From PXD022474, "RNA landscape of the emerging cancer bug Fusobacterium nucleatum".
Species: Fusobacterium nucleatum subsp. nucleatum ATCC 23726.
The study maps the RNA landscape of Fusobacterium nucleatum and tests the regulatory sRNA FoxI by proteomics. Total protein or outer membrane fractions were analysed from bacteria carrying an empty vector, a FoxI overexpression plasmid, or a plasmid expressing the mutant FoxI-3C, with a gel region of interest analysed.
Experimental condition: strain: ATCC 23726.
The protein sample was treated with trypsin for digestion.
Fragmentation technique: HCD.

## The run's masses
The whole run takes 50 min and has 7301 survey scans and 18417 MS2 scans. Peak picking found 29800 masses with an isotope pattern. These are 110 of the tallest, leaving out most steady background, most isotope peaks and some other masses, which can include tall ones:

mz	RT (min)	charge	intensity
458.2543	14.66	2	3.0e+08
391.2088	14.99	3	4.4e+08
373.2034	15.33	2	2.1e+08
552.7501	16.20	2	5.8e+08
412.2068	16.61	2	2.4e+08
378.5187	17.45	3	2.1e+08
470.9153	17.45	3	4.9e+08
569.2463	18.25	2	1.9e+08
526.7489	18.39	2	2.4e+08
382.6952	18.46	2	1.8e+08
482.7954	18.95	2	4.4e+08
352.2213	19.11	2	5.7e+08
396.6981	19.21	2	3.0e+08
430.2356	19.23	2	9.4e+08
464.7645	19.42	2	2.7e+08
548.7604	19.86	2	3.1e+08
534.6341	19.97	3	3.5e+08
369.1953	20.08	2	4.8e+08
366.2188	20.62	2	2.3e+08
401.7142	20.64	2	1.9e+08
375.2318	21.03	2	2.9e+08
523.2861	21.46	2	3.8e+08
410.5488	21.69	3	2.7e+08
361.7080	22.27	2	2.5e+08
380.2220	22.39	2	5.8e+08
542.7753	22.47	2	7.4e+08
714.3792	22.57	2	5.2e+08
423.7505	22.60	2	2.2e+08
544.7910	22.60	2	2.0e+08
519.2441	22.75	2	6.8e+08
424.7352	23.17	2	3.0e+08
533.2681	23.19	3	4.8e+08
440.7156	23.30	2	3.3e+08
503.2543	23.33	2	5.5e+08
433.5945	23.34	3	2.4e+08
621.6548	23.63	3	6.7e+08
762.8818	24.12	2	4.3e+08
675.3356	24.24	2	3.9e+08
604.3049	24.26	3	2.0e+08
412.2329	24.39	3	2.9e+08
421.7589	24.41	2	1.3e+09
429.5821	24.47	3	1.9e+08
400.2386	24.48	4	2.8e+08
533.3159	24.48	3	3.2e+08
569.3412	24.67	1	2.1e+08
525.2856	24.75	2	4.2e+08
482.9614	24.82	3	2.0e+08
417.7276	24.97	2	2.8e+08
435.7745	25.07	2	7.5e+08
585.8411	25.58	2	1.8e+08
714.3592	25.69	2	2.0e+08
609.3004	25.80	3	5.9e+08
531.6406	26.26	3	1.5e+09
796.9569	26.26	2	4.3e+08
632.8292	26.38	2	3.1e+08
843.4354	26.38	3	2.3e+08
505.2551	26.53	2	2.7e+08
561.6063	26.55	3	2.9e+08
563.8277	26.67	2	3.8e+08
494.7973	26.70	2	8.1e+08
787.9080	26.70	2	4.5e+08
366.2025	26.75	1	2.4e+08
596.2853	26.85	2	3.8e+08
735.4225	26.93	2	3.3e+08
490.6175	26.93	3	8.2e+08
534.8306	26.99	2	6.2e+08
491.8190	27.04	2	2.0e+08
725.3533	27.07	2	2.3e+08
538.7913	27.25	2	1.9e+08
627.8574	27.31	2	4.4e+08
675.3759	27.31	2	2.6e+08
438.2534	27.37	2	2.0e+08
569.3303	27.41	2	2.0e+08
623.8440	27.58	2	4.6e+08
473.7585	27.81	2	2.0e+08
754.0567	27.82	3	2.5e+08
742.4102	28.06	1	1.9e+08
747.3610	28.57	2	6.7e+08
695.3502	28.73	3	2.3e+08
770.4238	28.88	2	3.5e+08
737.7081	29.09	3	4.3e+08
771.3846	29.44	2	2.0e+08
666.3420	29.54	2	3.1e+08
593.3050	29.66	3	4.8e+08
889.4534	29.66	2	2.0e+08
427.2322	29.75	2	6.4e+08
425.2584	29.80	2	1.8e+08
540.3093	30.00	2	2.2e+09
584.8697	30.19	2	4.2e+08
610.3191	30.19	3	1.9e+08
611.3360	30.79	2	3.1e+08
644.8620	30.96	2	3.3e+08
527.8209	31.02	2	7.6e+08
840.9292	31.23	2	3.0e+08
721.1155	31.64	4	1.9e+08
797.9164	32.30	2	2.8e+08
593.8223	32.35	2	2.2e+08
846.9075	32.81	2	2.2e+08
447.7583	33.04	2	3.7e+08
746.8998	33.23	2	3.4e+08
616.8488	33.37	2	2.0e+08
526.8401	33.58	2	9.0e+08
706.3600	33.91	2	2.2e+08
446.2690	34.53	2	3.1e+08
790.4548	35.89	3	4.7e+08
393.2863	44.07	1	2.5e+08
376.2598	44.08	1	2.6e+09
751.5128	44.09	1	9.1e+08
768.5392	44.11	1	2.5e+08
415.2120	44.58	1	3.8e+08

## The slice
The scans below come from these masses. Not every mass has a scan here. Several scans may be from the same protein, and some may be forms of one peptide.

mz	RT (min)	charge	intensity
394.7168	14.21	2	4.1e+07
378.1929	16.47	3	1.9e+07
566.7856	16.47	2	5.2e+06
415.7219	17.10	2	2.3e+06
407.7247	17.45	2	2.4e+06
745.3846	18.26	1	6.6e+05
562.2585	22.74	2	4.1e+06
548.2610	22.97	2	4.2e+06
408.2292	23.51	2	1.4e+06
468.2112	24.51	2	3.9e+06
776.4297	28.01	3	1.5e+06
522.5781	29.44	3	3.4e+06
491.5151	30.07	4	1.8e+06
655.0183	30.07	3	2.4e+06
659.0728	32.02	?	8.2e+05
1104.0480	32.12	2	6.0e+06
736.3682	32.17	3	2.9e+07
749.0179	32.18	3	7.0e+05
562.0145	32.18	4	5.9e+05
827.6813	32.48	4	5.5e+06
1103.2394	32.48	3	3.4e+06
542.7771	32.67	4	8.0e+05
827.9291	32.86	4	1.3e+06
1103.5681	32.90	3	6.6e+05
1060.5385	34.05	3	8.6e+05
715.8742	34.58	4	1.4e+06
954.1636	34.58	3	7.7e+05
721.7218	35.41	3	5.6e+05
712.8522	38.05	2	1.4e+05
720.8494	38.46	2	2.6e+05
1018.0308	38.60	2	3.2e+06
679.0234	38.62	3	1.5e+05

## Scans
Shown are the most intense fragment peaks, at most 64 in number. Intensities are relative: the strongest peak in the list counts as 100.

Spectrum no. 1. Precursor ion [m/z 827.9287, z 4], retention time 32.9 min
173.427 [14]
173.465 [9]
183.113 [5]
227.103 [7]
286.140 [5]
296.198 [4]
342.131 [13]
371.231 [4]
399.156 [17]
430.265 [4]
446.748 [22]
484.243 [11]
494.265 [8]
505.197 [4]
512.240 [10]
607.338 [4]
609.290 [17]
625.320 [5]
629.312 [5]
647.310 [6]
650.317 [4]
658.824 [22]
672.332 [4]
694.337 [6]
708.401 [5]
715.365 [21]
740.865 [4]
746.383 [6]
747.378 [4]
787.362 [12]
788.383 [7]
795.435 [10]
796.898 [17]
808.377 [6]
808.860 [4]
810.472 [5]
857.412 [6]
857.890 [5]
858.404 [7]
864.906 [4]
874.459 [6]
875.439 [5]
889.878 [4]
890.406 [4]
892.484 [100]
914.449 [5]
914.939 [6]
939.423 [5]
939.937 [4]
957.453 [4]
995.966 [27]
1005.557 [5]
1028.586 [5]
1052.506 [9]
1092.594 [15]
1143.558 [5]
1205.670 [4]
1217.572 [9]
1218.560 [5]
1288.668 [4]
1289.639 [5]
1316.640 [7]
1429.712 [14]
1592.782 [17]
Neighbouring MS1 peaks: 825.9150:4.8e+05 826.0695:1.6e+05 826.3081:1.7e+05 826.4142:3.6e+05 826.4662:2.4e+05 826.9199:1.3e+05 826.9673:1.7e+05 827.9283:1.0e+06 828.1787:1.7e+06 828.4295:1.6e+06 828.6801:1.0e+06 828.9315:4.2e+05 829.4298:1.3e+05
Best match: KREEEN[+0.9840]STLEVIYPEDGIISIPSTIM[+15.9949]TVK
Est. probability: 98%
Assignments: {"227.10": "int. PE", "286.14": "int. DGI", "342.13": "int. PED", "371.23": "int. GIIS", "399.16": "int. PEDG", "430.27": "y4-CH4SO", "446.75": "y8 2+", "494.27": "y4", "505.20": "int. YPED", "512.24": "int. PEDGI", "607.34": "y5", "609.29": "b10 2+", "625.32": "int. PEDGII", "647.31": "int. PSTIM[+15.9949]T", "650.32": "b11-NH3 2+", "658.82": "b11 2+", "672.33": "b5", "708.40": "y6", "715.37": "b12 2+", "787.36": "b6", "788.38": "b13-NH3 2+", "795.44": "y7", "796.90": "b13 2+", "874.46": "y8-H2O", "875.44": "y8-NH3", "892.48": "y8", "995.97": "b17 2+", "1005.56": "y9", "1052.51": "b18 2+", "1092.59": "y10", "1143.56": "b20-H2O 2+", "1205.67": "y11", "1217.57": "b10", "1316.64": "b11", "1429.71": "b12", "1592.78": "b13"}

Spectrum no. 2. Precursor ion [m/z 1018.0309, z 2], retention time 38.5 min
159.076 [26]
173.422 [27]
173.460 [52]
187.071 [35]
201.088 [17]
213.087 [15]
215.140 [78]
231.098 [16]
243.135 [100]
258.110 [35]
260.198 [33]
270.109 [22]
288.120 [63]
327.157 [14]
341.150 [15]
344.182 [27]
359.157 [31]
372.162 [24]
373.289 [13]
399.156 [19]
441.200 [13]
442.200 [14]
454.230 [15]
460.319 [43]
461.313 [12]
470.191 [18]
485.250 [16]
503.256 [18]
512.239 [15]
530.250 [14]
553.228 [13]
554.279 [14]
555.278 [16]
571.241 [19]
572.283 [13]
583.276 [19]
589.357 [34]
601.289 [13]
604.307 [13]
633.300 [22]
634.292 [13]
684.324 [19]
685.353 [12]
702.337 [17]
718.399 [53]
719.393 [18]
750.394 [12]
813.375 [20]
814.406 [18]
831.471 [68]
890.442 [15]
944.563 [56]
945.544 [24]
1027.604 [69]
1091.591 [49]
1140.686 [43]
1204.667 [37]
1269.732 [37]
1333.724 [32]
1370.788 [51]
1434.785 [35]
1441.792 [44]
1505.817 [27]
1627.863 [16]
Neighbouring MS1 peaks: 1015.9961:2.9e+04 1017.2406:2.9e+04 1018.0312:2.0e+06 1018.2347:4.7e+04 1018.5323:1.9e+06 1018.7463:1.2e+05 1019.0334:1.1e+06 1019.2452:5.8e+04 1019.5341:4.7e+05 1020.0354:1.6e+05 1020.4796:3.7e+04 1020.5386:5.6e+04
Best match: LETGEATEIM[+15.9949]ILEESILK
Est. probability: 99%
Assignments: {"159.08": "int. TG", "187.07": "int. GE", "201.09": "int. EA", "213.09": "int. ET-H2O", "215.14": "a2", "231.10": "int. ET", "243.14": "b2", "258.11": "int. GEA", "260.20": "y2", "270.11": "int. ETG-H2O", "288.12": "int. ETG", "344.18": "b3", "359.16": "int. TGEA", "460.32": "y4", "503.26": "int. EIM[+15.9949]I", "512.24": "b5-H2O", "530.25": "b5", "583.28": "b6-H2O", "589.36": "y5", "601.29": "b6", "684.32": "b7-H2O", "702.34": "b7", "718.40": "y6", "813.38": "b8-H2O", "831.47": "y7", "944.56": "y8", "1027.60": "y9-CH4SO", "1091.59": "y9", "1140.69": "y10-CH4SO", "1204.67": "y10", "1269.73": "y11-CH4SO", "1333.72": "y11", "1370.79": "y12-CH4SO", "1434.79": "y12", "1505.82": "y13"}

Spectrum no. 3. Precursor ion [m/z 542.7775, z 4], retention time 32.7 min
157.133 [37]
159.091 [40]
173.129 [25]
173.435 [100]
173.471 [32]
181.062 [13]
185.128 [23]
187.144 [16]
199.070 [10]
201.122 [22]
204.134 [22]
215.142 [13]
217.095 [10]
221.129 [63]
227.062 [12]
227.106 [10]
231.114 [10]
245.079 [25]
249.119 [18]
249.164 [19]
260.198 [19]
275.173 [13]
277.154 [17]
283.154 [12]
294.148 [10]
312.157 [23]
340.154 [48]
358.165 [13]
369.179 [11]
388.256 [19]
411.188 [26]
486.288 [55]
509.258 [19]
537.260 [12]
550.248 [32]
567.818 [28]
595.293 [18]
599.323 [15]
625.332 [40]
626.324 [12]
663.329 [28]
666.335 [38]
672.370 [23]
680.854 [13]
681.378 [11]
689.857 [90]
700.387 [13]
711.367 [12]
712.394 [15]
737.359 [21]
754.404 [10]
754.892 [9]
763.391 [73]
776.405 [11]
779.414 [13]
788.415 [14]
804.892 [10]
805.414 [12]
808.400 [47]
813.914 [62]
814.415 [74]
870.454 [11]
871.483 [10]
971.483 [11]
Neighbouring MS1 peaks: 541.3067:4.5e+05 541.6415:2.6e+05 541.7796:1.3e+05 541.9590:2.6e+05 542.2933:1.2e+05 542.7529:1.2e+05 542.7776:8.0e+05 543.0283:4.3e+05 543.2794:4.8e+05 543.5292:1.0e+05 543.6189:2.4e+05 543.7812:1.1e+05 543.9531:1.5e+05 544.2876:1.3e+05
Best match: EDLALTFEDFAKREDLAGK
Est. probability: 99%
Assignments: {"204.13": "y2", "227.06": "b2-H2O", "245.08": "b2", "275.17": "y3", "340.15": "b3-H2O", "358.17": "b3", "388.26": "y4", "411.19": "b4-H2O", "509.26": "y13 3+", "567.82": "y10 2+", "625.33": "y11 2+", "680.85": "y12-H2O 2+", "689.86": "y12 2+", "763.39": "y13 2+", "788.42": "y7", "804.89": "y14-H2O 2+", "813.91": "y14 2+", "814.42": "y14 2+ 13C", "870.45": "y15 2+"}

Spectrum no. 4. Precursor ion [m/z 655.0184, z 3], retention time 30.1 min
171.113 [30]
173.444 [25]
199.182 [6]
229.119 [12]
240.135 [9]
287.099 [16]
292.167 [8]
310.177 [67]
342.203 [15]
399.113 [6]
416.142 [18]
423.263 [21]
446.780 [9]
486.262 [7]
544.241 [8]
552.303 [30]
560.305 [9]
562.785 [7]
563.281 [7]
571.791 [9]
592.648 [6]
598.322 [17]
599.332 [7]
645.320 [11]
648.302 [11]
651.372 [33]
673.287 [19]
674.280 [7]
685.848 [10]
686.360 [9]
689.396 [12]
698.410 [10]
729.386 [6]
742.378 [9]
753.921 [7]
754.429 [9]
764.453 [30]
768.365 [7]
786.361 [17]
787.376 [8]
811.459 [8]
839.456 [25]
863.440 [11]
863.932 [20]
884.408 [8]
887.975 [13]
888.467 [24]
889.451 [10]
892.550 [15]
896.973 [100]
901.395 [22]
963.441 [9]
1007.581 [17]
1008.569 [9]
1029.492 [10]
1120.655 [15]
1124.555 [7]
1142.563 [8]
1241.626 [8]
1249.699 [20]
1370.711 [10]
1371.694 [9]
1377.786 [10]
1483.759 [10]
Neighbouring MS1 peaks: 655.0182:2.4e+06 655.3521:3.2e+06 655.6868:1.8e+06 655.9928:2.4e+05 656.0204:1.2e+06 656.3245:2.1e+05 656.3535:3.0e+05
Best match: GLNGNEKELDKLVEIYK as its M+1 isotope
Est. probability: 90%
Assignments: {"171.11": "b2", "292.17": "y2-H2O", "310.18": "y2", "342.20": "int. LVE", "423.26": "y3", "446.78": "y7 2+", "552.30": "y4", "651.37": "y5", "689.40": "y11 2+", "753.92": "y12 2+", "754.43": "y12 2+ 13C", "764.45": "y6", "839.46": "y14 2+", "887.98": "y15-NH3 2+", "892.55": "y7", "1007.58": "y8", "1120.66": "y9", "1249.70": "y10", "1377.79": "y11"}

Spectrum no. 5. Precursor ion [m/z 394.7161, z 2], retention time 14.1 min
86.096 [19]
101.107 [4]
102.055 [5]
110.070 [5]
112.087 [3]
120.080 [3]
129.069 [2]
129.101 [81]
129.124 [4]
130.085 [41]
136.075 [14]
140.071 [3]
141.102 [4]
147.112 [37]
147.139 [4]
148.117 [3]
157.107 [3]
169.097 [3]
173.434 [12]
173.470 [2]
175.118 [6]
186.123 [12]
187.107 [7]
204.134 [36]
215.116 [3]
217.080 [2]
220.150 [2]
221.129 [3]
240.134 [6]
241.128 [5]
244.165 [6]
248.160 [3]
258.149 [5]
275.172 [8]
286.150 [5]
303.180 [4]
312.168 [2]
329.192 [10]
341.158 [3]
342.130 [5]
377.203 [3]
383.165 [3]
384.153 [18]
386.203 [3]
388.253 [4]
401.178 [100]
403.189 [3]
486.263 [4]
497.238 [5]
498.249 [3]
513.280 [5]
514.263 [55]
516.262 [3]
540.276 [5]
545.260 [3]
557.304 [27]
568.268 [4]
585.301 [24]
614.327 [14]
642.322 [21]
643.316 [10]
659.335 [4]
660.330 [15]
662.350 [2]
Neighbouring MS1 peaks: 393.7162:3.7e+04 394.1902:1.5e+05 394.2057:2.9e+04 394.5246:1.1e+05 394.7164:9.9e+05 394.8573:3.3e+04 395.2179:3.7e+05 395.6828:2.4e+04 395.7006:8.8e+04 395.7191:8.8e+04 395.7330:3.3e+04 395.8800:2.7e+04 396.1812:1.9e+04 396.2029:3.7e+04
Relative to scan 3, this peptide measures about 1379.66 Da lighter. Shared peaks include that scan's y2, y3 and y4.
Best match: REDLAGK
Est. probability: 99%
Assignments: {"86.10": "imm L/I", "101.11": "imm K", "102.06": "imm E", "112.09": "imm R-NH3", "129.10": "y1-H2O", "130.09": "y1-NH3", "147.11": "y1", "148.12": "y1 13C", "186.12": "y2-H2O", "187.11": "y2-NH3", "204.13": "y2", "258.15": "y3-NH3", "275.17": "y3", "286.15": "b2", "383.17": "b3-H2O", "384.15": "b3-NH3", "386.20": "precursor-NH3 2+", "388.25": "y4", "401.18": "b3", "486.26": "y5-NH3", "497.24": "b4-NH3", "514.26": "b4", "557.30": "a5", "568.27": "b5-NH3", "585.30": "b5", "614.33": "a6", "642.32": "b6"}

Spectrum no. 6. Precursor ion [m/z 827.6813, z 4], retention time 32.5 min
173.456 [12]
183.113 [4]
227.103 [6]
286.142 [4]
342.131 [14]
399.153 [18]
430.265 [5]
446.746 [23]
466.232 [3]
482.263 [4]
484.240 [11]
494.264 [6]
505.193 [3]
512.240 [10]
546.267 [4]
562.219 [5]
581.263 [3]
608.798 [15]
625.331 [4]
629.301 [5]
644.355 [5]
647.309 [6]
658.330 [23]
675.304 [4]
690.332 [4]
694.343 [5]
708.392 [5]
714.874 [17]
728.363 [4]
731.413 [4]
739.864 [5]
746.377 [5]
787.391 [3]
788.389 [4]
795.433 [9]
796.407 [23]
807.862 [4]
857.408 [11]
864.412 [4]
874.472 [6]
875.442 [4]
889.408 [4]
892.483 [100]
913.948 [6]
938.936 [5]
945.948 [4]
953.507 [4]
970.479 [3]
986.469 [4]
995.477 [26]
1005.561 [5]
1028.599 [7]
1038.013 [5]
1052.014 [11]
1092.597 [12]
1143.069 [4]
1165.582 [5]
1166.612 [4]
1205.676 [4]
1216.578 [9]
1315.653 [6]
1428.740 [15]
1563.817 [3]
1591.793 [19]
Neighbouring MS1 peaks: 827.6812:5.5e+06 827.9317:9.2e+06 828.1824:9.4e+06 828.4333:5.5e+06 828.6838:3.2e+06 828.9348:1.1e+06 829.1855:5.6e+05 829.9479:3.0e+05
Compared with scan 1, the neutral mass is about 0.99 Da lighter. The peaks in common include that scan's y4, y6, y7, y8, y8 2+, y9, y10 and y11. Moved by the same mass, divided by the ion's charge: scan 1's b10 to 1216.58, b10 2+ to 608.80, b11 to 1315.65, b11 2+ to 658.33, b12 to 1428.74.
Best match: KREEENSTLEVIYPEDGIISIPSTIM[+15.9949]TVK
Est. probability: 90%
Assignments: {"227.10": "int. PE", "286.14": "int. DGI", "342.13": "int. PED", "399.15": "int. PEDG", "430.27": "y4-CH4SO", "446.75": "y8 2+", "494.26": "y4", "505.19": "int. YPED", "512.24": "int. PEDGI", "608.80": "b10 2+", "647.31": "int. PSTIM[+15.9949]T", "658.33": "b11 2+", "708.39": "y6", "714.87": "b12 2+", "787.39": "b13-H2O 2+", "795.43": "y7", "796.41": "b13 2+", "874.47": "y8-H2O", "875.44": "y8-NH3", "892.48": "y8", "986.47": "b17-H2O 2+", "995.48": "b17 2+", "1005.56": "y9", "1028.60": "y10-CH4SO", "1052.01": "b18 2+", "1092.60": "y10", "1143.07": "b20-H2O 2+", "1205.68": "y11", "1216.58": "b10", "1315.65": "b11", "1428.74": "b12", "1591.79": "b13"}

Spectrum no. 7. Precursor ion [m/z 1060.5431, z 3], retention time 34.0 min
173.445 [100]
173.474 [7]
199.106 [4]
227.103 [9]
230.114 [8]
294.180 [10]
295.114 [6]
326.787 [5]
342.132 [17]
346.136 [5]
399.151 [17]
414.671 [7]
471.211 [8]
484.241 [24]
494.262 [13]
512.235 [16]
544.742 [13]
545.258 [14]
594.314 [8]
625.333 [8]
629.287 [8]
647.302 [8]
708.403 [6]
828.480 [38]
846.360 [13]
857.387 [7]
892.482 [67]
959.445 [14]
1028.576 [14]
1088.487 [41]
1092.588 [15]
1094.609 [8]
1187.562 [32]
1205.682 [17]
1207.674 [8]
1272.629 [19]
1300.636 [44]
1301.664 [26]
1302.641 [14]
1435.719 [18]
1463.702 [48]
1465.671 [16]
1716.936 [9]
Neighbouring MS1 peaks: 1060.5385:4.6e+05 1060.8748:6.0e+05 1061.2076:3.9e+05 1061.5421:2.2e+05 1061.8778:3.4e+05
Against scan 6, the neutral mass is about 128.09 Da lighter. Shared peaks include scan 6's y4, y6, y8, y10 and y11. Moved by the same mass, divided by the ion's charge: that scan's b10 to 1088.49 (b9 here), b10 2+ to 544.74 (b9 2+ here), b11 to 1187.56 (b10 here), b12 to 1300.64 (b11 here), b13 to 1463.70 (b12 here).
Best match: REEENSTLEVIYPEDGIISIPSTIM[+15.9949]TVK
Est. probability: 90%
Assignments: {"227.10": "int. PE", "342.13": "int. PED", "399.15": "int. PEDG", "494.26": "y4", "512.24": "int. PEDGI", "544.74": "b9 2+", "708.40": "y6", "828.48": "y8-CH4SO", "846.36": "b7", "892.48": "y8", "959.45": "b8", "1088.49": "b9", "1092.59": "y10", "1187.56": "b10", "1205.68": "y11", "1300.64": "b11", "1463.70": "b12"}

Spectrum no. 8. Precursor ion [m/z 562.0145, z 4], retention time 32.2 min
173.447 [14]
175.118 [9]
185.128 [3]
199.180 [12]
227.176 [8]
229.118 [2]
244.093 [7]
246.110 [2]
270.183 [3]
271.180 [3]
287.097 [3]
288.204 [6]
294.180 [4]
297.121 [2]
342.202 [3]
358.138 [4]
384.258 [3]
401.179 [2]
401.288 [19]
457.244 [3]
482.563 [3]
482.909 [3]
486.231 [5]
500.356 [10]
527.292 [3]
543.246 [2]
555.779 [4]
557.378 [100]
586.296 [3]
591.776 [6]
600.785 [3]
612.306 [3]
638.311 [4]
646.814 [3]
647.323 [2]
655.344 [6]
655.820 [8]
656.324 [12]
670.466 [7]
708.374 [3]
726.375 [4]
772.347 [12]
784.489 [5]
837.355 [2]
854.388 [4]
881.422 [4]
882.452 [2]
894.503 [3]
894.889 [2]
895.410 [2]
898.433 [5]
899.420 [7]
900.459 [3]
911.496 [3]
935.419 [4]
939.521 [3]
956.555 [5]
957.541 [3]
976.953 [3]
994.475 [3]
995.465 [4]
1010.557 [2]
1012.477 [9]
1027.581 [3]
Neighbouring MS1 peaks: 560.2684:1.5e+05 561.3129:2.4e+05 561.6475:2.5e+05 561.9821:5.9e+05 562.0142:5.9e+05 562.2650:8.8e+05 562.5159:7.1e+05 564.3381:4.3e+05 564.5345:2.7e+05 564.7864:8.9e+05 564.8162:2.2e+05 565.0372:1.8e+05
Best match: SGTALAAVSALSDKYGEEYFK + a calcium ion in place of two protons (+37.947 Da) (site open)
Est. probability: 40%
Other contenders: another sequence or form 60%
Assignments: {"246.11": "b3", "294.18": "y2", "457.24": "y3", "586.30": "y4", "646.81": "b14-H2O 2+", "655.82": "b14 2+", "656.32": "b14 2+ 13C", "772.35": "y6", "894.89": "b18 2+", "899.42": "y16-H2O 2+", "935.42": "y7"}

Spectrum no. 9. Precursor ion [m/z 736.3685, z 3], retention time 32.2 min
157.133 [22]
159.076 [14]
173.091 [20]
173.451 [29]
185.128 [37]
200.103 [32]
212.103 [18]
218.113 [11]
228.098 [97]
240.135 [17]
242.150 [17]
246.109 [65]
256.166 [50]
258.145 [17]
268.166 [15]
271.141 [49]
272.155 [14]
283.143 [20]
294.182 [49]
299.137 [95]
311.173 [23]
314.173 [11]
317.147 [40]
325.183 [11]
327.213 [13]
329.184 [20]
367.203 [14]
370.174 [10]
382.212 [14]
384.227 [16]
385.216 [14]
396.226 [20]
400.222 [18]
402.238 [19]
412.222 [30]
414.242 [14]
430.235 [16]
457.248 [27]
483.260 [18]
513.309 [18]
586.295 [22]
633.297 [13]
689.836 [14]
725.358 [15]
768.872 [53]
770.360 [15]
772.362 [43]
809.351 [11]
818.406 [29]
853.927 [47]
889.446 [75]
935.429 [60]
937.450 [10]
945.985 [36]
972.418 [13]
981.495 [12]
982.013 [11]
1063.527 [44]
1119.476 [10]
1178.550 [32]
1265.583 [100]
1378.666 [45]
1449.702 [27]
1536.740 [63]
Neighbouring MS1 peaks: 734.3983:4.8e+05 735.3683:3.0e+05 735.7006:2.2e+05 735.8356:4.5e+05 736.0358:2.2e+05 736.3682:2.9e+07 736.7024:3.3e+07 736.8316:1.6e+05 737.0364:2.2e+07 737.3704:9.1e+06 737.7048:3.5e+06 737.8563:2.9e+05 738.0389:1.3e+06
Best match: SGTALAAVSALSDKYGEEYFK
Est. probability: 99%
Assignments: {"157.13": "int. AL-CO", "185.13": "int. AL", "218.11": "a3", "228.10": "b3-H2O", "242.15": "int. AAV", "246.11": "b3", "256.17": "int. ALA", "294.18": "y2", "299.14": "b4-H2O", "317.15": "b4", "329.18": "int. AAVS", "402.24": "a5", "412.22": "b5-H2O", "430.24": "b5", "457.25": "y3", "483.26": "b6-H2O", "586.30": "y4", "633.30": "y10 2+", "689.84": "y11 2+", "725.36": "y12 2+", "768.87": "y13 2+", "772.36": "y6", "818.41": "y14 2+", "853.93": "y15 2+", "889.45": "y16 2+", "935.43": "y7", "945.99": "y17 2+", "981.50": "y18 2+", "1063.53": "y8", "1178.55": "y9", "1265.58": "y10", "1378.67": "y11", "1449.70": "y12", "1536.74": "y13"}

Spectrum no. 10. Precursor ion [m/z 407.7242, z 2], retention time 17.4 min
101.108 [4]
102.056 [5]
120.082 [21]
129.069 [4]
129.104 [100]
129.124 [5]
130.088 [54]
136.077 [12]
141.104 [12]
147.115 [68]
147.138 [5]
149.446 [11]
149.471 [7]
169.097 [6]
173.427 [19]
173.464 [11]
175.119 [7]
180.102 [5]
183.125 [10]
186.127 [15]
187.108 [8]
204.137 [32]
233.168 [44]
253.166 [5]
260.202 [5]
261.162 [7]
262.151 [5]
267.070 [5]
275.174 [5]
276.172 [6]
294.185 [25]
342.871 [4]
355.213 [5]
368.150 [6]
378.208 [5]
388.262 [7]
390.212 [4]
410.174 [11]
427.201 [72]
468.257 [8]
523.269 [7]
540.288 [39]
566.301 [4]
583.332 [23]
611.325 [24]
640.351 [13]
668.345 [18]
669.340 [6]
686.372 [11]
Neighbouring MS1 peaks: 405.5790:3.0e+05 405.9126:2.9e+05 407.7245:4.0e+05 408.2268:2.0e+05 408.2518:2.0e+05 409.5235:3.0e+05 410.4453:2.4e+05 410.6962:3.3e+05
Compared with scan 5, the neutral mass is about 26.02 Da heavier. The peaks in common include scan 5's y1, y2, y3 and y4. Shifted by that mass: scan 5's b3 to 427.20, b4 to 540.29, b5 to 611.33, b6 to 668.35.
Best match: [+26.0157]-REDLAGK
Est. probability: 85%
Other contenders: another sequence or form 15%
Assignments: {"101.11": "imm K", "102.06": "imm E", "129.07": "int. AG", "129.10": "y1-H2O", "130.09": "y1-NH3", "147.12": "y1", "183.13": "b1", "186.13": "y2-H2O", "187.11": "y2-NH3", "204.14": "y2", "275.17": "y3", "388.26": "y4", "410.17": "b3-NH3", "427.20": "b3", "540.29": "b4", "583.33": "a5", "611.33": "b5", "640.35": "a6", "668.35": "b6"}

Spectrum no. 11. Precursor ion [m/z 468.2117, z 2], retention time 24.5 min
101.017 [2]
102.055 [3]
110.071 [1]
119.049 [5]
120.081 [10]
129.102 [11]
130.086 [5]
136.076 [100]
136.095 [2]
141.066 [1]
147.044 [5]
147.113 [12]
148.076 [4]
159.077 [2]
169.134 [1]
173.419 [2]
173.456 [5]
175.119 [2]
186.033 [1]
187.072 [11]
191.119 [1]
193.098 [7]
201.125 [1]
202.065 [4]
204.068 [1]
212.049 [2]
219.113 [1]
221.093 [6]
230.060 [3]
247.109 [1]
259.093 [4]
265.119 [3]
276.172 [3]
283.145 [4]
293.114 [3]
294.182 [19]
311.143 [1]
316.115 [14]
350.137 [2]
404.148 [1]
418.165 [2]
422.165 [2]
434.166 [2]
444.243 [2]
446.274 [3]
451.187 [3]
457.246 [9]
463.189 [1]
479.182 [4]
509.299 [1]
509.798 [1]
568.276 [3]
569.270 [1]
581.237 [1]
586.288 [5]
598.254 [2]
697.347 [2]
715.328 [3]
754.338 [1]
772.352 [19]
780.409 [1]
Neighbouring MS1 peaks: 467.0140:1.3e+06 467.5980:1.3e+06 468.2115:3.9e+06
Compared with scan 9, this peptide measures about 1271.67 Da lighter. Recurring here: that scan's y2, y3, y4 and y6.
Best match: YGEEYFK
Est. probability: 99%
Assignments: {"102.06": "imm E", "120.08": "imm F", "129.10": "y1-H2O", "130.09": "y1-NH3", "136.08": "imm Y", "147.11": "y1", "159.08": "int. GE-CO", "187.07": "int. GE", "193.10": "a2", "221.09": "b2", "259.09": "int. EE", "265.12": "int. EY-CO", "276.17": "y2-H2O", "293.11": "int. EY", "294.18": "y2", "316.12": "int. GEE", "350.14": "b3", "451.19": "a4", "457.25": "y3", "479.18": "b4", "568.28": "y4-H2O", "586.29": "y4", "715.33": "y5", "754.34": "y6-H2O", "772.35": "y6"}

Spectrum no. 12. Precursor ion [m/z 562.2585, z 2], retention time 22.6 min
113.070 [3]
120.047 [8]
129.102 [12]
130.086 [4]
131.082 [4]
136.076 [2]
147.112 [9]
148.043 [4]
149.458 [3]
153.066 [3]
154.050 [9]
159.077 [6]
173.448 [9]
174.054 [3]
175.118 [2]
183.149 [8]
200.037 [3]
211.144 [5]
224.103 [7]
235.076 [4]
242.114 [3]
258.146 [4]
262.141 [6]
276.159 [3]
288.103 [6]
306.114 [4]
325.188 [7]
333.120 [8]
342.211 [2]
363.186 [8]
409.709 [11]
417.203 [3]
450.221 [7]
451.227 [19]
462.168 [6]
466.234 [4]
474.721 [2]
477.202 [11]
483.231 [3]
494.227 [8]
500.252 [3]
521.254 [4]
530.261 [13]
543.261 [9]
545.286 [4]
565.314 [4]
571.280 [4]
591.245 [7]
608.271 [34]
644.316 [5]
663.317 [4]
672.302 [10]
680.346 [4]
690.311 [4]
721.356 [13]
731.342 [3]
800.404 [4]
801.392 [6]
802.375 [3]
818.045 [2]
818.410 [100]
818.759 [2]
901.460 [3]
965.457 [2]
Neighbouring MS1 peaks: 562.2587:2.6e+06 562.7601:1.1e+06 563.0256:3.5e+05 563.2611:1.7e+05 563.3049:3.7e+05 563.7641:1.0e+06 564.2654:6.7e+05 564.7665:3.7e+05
Best match: ASM[+15.9949]PINW[+31.9898]EK
Est. probability: 90%
Assignments: {"129.10": "y1-H2O", "130.09": "y1-NH3", "131.08": "a2", "147.11": "y1", "159.08": "b2", "183.15": "int. PI-CO", "211.14": "int. PI", "235.08": "int. SM[+15.9949]", "242.11": "b3-CH4SO", "258.15": "y2-H2O", "276.16": "y2", "288.10": "b3-H2O", "306.11": "b3", "325.19": "int. PIN", "333.12": "int. NW[+31.9898]", "409.71": "y6 2+", "451.23": "y7-CH4SO 2+", "462.17": "int. NW[+31.9898]E", "477.20": "y3-NH3", "483.23": "y7 2+", "494.23": "y3", "530.26": "precursor-CH4SO 2+", "543.26": "int. PINW[+31.9898]", "591.25": "y4-NH3", "608.27": "y4", "672.30": "int. PINW[+31.9898]E", "721.36": "y5", "800.40": "y6-H2O", "818.41": "y6"}

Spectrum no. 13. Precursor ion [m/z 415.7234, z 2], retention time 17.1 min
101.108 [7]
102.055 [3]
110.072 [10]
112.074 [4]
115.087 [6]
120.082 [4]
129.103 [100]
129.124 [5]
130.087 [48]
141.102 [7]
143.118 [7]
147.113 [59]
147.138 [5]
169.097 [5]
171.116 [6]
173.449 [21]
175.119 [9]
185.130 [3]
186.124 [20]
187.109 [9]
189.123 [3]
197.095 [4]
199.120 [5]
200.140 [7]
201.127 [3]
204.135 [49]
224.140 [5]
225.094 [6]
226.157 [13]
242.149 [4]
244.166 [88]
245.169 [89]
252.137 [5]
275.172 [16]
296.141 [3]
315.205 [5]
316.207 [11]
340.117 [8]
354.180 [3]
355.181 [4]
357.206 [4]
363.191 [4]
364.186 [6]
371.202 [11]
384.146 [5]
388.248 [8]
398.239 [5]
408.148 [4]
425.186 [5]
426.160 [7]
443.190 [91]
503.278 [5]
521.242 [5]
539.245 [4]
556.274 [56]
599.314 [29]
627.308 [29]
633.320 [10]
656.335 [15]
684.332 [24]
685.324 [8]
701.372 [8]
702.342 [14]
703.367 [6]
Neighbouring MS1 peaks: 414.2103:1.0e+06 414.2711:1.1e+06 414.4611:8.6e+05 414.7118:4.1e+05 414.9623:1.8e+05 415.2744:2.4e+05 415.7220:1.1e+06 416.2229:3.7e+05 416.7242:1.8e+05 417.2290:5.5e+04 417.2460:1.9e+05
Against scan 5, this peptide measures about 42.01 Da heavier. The peaks in common include that scan's y1, y2 and y3. Moved by the same mass: scan 5's b3 to 443.19, b4 to 556.27, b5 to 627.31, b6 to 684.33.
Best match: [+42.0106]-REDLAGK
Est. probability: 90%
Assignments: {"101.11": "imm K", "102.06": "imm E", "129.10": "y1-H2O", "130.09": "y1-NH3", "147.11": "y1", "185.13": "int. LA", "186.12": "y2-H2O", "187.11": "y2-NH3", "199.12": "b1", "204.14": "y2", "242.15": "int. LAG", "275.17": "y3", "426.16": "b3-NH3", "443.19": "b3", "503.28": "y5", "539.25": "b4-NH3", "556.27": "b4", "599.31": "a5", "627.31": "b5", "656.34": "a6", "684.33": "b6"}

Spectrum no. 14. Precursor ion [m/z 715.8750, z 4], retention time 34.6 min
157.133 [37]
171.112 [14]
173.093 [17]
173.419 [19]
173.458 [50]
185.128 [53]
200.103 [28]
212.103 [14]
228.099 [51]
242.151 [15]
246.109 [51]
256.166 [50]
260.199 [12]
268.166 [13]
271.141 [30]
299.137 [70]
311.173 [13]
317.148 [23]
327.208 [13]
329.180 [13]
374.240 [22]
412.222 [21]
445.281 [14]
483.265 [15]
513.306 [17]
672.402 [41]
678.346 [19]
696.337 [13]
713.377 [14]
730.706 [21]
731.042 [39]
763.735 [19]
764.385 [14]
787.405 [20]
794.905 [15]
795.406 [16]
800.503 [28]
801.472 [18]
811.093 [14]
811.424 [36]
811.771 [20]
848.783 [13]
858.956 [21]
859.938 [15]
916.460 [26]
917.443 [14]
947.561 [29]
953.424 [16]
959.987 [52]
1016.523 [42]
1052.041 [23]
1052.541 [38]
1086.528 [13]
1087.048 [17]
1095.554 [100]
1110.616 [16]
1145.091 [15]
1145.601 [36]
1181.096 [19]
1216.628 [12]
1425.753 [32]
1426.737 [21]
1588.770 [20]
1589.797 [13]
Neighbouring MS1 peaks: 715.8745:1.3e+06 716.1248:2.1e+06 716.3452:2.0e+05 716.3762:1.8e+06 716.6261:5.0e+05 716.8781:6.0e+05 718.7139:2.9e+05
Against scan 9, the neutral mass is about 653.39 Da heavier. Shared peaks include that scan's b3 and b4. Moved by the same mass, divided by the ion's charge: that scan's y2 to 947.56 (y8 here), y3 to 1110.62 (y9 here), y6 to 1425.75 (y12 here), y10 2+ to 959.99 (y16 2+ here), y11 2+ to 1016.52 (y17 2+ here).
Best match: SGTALAAVSALSDKYGEEYFKNLANLK
Est. probability: 99%
Assignments: {"157.13": "int. AL-CO", "171.11": "int. AV", "173.09": "int. TA", "185.13": "int. AL", "228.10": "b3-H2O", "242.15": "int. AAV", "246.11": "b3", "256.17": "int. ALA", "260.20": "y2", "299.14": "b4-H2O", "317.15": "b4", "329.18": "int. AAVS", "374.24": "y3", "412.22": "b5-H2O", "445.28": "y4", "483.27": "b6-H2O", "672.40": "y6", "713.38": "y12 2+", "730.71": "y19 3+", "731.04": "y19 3+ 13C", "763.74": "y20 3+", "787.41": "y21 3+", "794.91": "y13 2+", "795.41": "y13 2+ 13C", "800.50": "y7", "811.09": "y22 3+", "811.42": "b10-H2O", "848.78": "y23 3+", "858.96": "y14 2+", "916.46": "y15 2+", "947.56": "y8", "959.99": "y16 2+", "1016.52": "y17 2+", "1052.04": "y18 2+", "1052.54": "y18 2+ 13C", "1086.53": "b21-NH3 2+", "1087.05": "y19-NH3 2+", "1095.55": "y19 2+", "1110.62": "y9", "1145.09": "y20 2+", "1145.60": "y20 2+ 13C", "1425.75": "y12", "1588.77": "y13"}

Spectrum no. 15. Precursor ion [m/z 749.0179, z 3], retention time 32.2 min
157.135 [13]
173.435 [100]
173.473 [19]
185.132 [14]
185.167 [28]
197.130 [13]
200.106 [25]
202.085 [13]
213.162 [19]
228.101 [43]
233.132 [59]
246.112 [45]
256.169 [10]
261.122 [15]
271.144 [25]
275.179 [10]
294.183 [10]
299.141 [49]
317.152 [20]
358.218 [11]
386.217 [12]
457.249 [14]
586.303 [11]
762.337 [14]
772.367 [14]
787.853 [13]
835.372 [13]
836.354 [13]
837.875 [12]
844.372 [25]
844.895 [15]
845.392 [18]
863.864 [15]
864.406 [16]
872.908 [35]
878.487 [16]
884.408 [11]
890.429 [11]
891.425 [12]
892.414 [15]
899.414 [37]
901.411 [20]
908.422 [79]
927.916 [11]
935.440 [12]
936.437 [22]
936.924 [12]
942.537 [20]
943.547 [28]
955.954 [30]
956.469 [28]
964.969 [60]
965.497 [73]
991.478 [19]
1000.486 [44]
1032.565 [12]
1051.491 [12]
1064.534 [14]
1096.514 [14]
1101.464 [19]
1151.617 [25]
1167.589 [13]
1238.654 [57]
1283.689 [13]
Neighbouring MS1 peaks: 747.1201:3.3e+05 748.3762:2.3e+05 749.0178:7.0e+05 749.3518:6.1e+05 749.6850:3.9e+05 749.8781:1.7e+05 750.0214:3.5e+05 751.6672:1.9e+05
Best match: SGTALAAVSALSDKYGEEYFK and a calcium ion in place of two protons (+37.947 Da), position not fixed by the fragments
Est. probability: 40%
Other contenders: another sequence or form 60%
Assignments: {"228.10": "b3-H2O", "246.11": "b3", "256.17": "int. ALA", "294.18": "y2", "299.14": "b4-H2O", "317.15": "b4", "457.25": "y3", "586.30": "y4", "787.85": "y13 2+", "864.41": "y15-NH3 2+", "872.91": "y15 2+", "899.41": "y16-H2O 2+", "908.42": "y16 2+", "942.54": "b11", "955.95": "y17-H2O 2+", "956.47": "y17-NH3 2+", "964.97": "y17 2+", "991.48": "y18-H2O 2+", "1000.49": "y18 2+", "1101.46": "y8"}

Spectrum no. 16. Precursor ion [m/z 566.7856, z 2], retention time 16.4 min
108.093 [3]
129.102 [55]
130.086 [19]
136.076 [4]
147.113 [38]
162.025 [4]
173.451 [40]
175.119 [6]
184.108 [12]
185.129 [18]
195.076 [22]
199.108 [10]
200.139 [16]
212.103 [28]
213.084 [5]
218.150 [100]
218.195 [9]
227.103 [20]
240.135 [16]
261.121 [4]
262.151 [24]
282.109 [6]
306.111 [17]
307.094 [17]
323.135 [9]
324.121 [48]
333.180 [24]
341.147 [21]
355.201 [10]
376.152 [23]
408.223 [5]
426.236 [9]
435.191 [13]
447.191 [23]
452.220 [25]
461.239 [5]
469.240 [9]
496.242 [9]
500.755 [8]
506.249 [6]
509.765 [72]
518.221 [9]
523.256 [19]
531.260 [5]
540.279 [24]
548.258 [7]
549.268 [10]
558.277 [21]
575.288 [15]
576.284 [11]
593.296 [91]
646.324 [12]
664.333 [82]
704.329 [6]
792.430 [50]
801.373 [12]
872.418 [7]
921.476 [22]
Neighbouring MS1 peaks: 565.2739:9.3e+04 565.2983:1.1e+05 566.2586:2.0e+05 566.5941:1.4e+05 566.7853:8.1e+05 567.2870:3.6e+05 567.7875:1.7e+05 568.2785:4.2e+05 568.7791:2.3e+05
Best match: NPEKAPYDAK
Est. probability: 99%
Assignments: {"129.10": "y1-H2O", "130.09": "y1-NH3", "136.08": "imm Y", "147.11": "y1", "184.11": "a2", "195.08": "b2-NH3", "199.11": "int. PE-CO", "200.14": "y2-H2O", "212.10": "b2", "218.15": "y2", "227.10": "int. PE", "323.14": "b3-H2O", "324.12": "b3-NH3", "333.18": "y3", "341.15": "b3", "355.20": "int. PEK", "376.15": "int. PYD", "426.24": "int. PEKA", "447.19": "int. APYD", "452.22": "b4-NH3", "461.24": "y8 2+", "469.24": "b4", "496.24": "y4", "500.76": "y9-H2O 2+", "509.77": "y9 2+", "523.26": "b5-NH3", "540.28": "b5", "558.28": "precursor-NH3 2+", "575.29": "y5-H2O", "593.30": "y5", "646.32": "y6-H2O", "664.33": "y6", "792.43": "y7", "921.48": "y8"}

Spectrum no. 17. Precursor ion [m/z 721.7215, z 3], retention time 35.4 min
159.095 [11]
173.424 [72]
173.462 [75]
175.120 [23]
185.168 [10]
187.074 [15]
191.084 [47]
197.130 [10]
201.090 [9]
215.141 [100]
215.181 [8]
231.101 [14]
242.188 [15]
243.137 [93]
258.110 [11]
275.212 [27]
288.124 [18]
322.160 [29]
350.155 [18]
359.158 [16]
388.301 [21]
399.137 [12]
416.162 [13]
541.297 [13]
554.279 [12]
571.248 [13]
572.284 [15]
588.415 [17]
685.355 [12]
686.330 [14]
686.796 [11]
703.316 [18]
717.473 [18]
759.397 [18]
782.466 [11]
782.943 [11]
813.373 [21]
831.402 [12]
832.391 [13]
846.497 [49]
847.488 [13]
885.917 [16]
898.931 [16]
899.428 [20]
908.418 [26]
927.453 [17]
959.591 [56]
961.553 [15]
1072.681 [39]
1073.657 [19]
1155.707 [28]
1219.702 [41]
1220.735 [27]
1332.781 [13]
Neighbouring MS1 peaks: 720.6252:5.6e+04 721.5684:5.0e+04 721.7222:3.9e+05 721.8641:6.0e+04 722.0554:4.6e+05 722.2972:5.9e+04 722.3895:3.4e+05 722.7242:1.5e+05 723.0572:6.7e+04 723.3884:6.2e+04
Relative to scan 2, this peptide measures about 128.10 Da heavier. Shared peaks include that scan's b2. Moved by the same mass: that scan's y2 to 388.30 (y3 here), y4 to 588.42 (y5 here), y6 to 846.50 (y7 here), y8 to 1072.68 (y9 here), y9 to 1219.70 (y10 here).
Best match: LETGEATEIM[+15.9949]ILEESILKK
Est. probability: 90%
Assignments: {"215.14": "a2", "243.14": "b2", "258.11": "int. GEA", "275.21": "y2", "288.12": "int. ETG", "359.16": "int. TGEA", "388.30": "y3", "588.42": "y5", "717.47": "y6", "813.37": "b8-H2O", "846.50": "y7", "959.59": "y8", "1072.68": "y9", "1155.71": "y10-CH4SO", "1219.70": "y10", "1332.78": "y11"}

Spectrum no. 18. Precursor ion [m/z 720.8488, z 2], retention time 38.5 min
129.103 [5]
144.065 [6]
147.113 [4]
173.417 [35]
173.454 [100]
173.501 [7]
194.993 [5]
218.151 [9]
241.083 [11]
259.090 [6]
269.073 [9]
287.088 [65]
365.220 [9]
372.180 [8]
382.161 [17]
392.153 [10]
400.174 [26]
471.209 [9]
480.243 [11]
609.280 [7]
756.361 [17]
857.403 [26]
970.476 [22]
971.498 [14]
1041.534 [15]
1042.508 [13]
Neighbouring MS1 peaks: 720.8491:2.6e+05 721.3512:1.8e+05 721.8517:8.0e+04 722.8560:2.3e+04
Best match: [+42.0106]-EDLALTFEDFAK
Est. probability: 85%
Other contenders: another sequence or form 15%
Assignments: {"129.10": "y1-H2O", "144.07": "a1", "147.11": "y1", "218.15": "y2", "259.09": "a2", "269.07": "b2-H2O", "287.09": "b2", "365.22": "y3", "372.18": "a3", "382.16": "b3-H2O", "400.17": "b3", "471.21": "b4", "480.24": "y4", "609.28": "y5", "756.36": "y6", "857.40": "y7", "970.48": "y8", "1041.53": "y9"}

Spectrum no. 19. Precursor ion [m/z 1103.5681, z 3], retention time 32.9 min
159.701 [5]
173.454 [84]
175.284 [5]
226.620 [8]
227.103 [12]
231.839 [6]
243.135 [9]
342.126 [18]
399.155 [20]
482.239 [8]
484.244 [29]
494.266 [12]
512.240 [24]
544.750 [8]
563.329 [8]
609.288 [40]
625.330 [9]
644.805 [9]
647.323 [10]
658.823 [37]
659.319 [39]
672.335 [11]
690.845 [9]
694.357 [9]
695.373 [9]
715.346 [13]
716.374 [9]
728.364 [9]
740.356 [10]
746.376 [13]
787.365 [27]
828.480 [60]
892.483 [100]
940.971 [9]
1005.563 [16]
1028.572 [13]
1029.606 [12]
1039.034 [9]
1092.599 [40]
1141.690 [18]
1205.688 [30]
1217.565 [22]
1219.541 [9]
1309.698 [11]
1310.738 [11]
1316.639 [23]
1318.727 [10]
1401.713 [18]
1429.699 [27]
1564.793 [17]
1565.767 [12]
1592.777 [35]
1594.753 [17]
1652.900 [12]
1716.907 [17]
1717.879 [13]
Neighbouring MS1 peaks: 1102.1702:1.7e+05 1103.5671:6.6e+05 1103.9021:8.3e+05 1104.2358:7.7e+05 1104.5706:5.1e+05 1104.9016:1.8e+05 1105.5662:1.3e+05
The same neutral mass as scan 1, at another charge and at about the same time. Shared peaks include scan 1's b11 2+, b12, b13, y4, y8, y9, y10 and y11.
Best match: KREEEN[+0.9840]STLEVIYPEDGIISIPSTIM[+15.9949]TVK
Est. probability: 85%
Other contenders: another sequence or form 15%
Assignments: {"227.10": "int. PE", "243.14": "int. LE", "399.16": "int. PEDG", "494.27": "y4", "512.24": "int. PEDGI", "609.29": "b10 2+", "658.82": "b11 2+", "659.32": "b11 2+ 13C", "672.34": "b5", "787.37": "b6", "828.48": "y8-CH4SO", "892.48": "y8", "1005.56": "y9", "1092.60": "y10", "1141.69": "y11-CH4SO", "1205.69": "y11", "1217.57": "b10", "1316.64": "b11", "1429.70": "b12", "1564.79": "a13", "1592.78": "b13", "1716.91": "y16"}

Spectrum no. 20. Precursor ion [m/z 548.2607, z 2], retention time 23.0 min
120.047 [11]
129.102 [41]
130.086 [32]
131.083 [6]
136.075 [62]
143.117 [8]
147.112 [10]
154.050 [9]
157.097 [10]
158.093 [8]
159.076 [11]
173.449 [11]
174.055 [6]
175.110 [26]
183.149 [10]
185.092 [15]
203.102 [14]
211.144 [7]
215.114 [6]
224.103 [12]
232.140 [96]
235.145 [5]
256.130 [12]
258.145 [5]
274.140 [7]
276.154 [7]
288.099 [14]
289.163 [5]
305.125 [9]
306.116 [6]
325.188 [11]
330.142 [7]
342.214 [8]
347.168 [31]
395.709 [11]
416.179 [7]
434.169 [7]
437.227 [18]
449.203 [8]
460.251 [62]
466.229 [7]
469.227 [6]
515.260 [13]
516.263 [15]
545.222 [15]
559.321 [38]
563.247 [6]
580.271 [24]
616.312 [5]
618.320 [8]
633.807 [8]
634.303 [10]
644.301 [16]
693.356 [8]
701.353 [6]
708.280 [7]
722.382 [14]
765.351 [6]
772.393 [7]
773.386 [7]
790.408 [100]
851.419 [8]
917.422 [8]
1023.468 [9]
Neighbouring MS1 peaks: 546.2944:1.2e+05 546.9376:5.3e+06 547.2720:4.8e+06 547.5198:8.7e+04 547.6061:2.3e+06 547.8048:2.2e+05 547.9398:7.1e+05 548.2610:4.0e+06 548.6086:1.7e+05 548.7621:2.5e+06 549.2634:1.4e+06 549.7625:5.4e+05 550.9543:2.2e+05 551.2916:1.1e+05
Compared with scan 12, this peptide measures about 28.00 Da lighter. The peaks in common include scan 12's b2, y1 and y2. Shifted by that mass, divided by the ion's charge: that scan's y3 to 466.23, y4 to 580.27, y5 to 693.36, y6 to 790.41, y6 2+ to 395.71.
Best match: ASM[+15.9949]PINW[+3.9949]EK
Est. probability: 90%
Assignments: {"129.10": "y1-H2O", "130.09": "y1-NH3", "131.08": "a2", "147.11": "y1", "159.08": "b2", "258.15": "y2-H2O", "276.15": "y2", "288.10": "b3-H2O", "325.19": "int. PIN", "395.71": "y6 2+", "434.17": "int. NW[+3.9949]E", "437.23": "y7-CH4SO 2+", "449.20": "y3-NH3", "466.23": "y3", "469.23": "y7 2+", "515.26": "int. PINW[+3.9949]", "516.26": "precursor-CH4SO 2+", "563.25": "y4-NH3", "580.27": "y4", "644.30": "int. PINW[+3.9949]E", "693.36": "y5", "772.39": "y6-H2O", "773.39": "y6-NH3", "790.41": "y6"}

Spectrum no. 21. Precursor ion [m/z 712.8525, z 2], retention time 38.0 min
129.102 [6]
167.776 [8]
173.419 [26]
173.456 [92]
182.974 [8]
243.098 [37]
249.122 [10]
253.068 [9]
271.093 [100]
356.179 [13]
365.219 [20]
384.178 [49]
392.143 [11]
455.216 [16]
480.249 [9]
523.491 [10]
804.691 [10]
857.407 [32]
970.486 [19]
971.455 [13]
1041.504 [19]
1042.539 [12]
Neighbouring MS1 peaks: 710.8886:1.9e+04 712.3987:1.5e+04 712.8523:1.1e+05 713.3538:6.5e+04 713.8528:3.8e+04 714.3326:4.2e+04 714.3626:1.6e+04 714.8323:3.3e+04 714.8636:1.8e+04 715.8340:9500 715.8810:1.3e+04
Compared with scan 18, the neutral mass is about 15.99 Da lighter. Recurring here: that scan's y3, y4, y7 and y8. Shifted by that mass: that scan's b2 to 271.09, b3 to 384.18, b4 to 455.22.
Best match: [+26.0157]-EDLALTFEDFAK
Est. probability: 90%
Assignments: {"129.10": "y1-H2O", "243.10": "a2", "249.12": "int. TF", "271.09": "b2", "356.18": "a3", "365.22": "y3", "384.18": "b3", "392.14": "int. FED", "455.22": "b4", "480.25": "y4", "857.41": "y7", "970.49": "y8"}

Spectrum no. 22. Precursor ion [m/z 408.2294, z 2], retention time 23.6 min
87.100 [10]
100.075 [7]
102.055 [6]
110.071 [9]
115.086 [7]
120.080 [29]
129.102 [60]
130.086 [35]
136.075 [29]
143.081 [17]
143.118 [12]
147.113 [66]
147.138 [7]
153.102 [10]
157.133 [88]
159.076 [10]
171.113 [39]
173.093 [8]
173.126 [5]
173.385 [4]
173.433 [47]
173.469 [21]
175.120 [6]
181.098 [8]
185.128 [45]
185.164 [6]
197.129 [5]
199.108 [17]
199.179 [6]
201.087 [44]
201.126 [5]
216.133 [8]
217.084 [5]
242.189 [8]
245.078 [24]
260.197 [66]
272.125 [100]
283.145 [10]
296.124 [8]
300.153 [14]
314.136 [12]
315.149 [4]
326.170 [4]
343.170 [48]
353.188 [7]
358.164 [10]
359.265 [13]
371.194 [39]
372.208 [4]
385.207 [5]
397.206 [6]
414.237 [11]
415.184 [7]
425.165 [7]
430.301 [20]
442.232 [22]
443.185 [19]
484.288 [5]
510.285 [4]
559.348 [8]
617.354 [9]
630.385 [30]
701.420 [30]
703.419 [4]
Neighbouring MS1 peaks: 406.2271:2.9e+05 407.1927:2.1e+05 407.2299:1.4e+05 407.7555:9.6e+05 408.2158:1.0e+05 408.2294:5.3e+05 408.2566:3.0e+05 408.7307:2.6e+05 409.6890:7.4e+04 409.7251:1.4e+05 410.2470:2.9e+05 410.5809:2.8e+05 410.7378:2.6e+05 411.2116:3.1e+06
Best match: [+26.0157]-ATDEILK
Est. probability: 85%
Other contenders: another sequence or form 15%
Assignments: {"102.06": "imm E", "129.10": "y1-H2O", "130.09": "y1-NH3", "147.11": "y1", "171.11": "a2", "181.10": "b2-H2O", "199.11": "b2", "242.19": "y2-H2O", "260.20": "y2", "296.12": "b3-H2O", "314.14": "b3", "358.16": "int. DEI", "425.17": "b4-H2O", "617.35": "y5"}

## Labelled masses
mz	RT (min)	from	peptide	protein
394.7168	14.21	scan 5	REDLAGK	ABC transporter, solute-binding protein (D5RA86)
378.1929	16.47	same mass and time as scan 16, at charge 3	NPEKAPYDAK	ABC transporter, solute-binding protein (D5RA86)
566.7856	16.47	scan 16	NPEKAPYDAK	ABC transporter, solute-binding protein (D5RA86)
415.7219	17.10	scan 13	[+42.0106]-REDLAGK	ABC transporter, solute-binding protein (D5RA86)
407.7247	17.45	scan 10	[+26.0157]-REDLAGK	ABC transporter, solute-binding protein (D5RA86)
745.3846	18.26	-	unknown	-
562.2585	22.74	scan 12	ASM[+15.9949]PINW[+31.9898]EK	ABC transporter, solute-binding protein (D5RA86)
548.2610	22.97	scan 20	ASM[+15.9949]PINW[+3.9949]EK	ABC transporter, solute-binding protein (D5RA86)
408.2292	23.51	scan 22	[+26.0157]-ATDEILK	ABC transporter, solute-binding protein (D5RA86)
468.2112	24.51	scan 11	YGEEYFK	ABC transporter, solute-binding protein (D5RA86)
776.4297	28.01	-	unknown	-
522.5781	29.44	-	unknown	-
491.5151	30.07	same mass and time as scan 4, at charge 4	GLNGNEKELDKLVEIYK as its M+1 isotope	bioB
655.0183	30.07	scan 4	GLNGNEKELDKLVEIYK as its M+1 isotope	bioB
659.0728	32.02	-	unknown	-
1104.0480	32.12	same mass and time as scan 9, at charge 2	SGTALAAVSALSDKYGEEYFK	ABC transporter, solute-binding protein (D5RA86)
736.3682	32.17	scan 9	SGTALAAVSALSDKYGEEYFK	ABC transporter, solute-binding protein (D5RA86)
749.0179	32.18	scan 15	SGTALAAVSALSDKYGEEYFK, carrying a calcium ion in place of two protons (+37.947 Da) at an undetermined site (only a guess)	ABC transporter, solute-binding protein (D5RA86), if the peptide is right
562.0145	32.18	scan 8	SGTALAAVSALSDKYGEEYFK with a calcium ion in place of two protons (+37.947 Da); the site is not settled (only a guess)	ABC transporter, solute-binding protein (D5RA86), if the peptide is right
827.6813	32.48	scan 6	KREEENSTLEVIYPEDGIISIPSTIM[+15.9949]TVK	ABC transporter, solute-binding protein (D5RA86)
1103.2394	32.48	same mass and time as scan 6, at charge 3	KREEENSTLEVIYPEDGIISIPSTIM[+15.9949]TVK	ABC transporter, solute-binding protein (D5RA86)
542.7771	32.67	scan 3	EDLALTFEDFAKREDLAGK	ABC transporter, solute-binding protein (D5RA86)
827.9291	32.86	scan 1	KREEEN[+0.9840]STLEVIYPEDGIISIPSTIM[+15.9949]TVK	ABC transporter, solute-binding protein (D5RA86)
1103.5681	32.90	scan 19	KREEEN[+0.9840]STLEVIYPEDGIISIPSTIM[+15.9949]TVK	ABC transporter, solute-binding protein (D5RA86)
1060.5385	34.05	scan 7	REEENSTLEVIYPEDGIISIPSTIM[+15.9949]TVK	ABC transporter, solute-binding protein (D5RA86)
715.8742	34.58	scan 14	SGTALAAVSALSDKYGEEYFKNLANLK	ABC transporter, solute-binding protein (D5RA86)
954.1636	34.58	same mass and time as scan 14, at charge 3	SGTALAAVSALSDKYGEEYFKNLANLK	ABC transporter, solute-binding protein (D5RA86)
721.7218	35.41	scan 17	LETGEATEIM[+15.9949]ILEESILKK	ABC transporter, solute-binding protein (D5RA86)
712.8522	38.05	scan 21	[+26.0157]-EDLALTFEDFAK	ABC transporter, solute-binding protein (D5RA86)
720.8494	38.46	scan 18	[+42.0106]-EDLALTFEDFAK	ABC transporter, solute-binding protein (D5RA86)
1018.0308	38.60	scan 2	LETGEATEIM[+15.9949]ILEESILK	ABC transporter, solute-binding protein (D5RA86)
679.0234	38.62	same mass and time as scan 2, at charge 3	LETGEATEIM[+15.9949]ILEESILK	ABC transporter, solute-binding protein (D5RA86)

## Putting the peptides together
- Scans 1, 2, 3, 5, 6, 7, 9, 10, 11, 12, 13, 14, 16, 17, 18, 19, 20, 21 and 22: 13 peptides of ABC transporter, solute-binding protein (HMPREF0397_0121, D5RA86). These scans cover residues 156-174, 183-209, 222-268 and 307-332 of its 352 residues. Scans 8 and 15 may belong here too.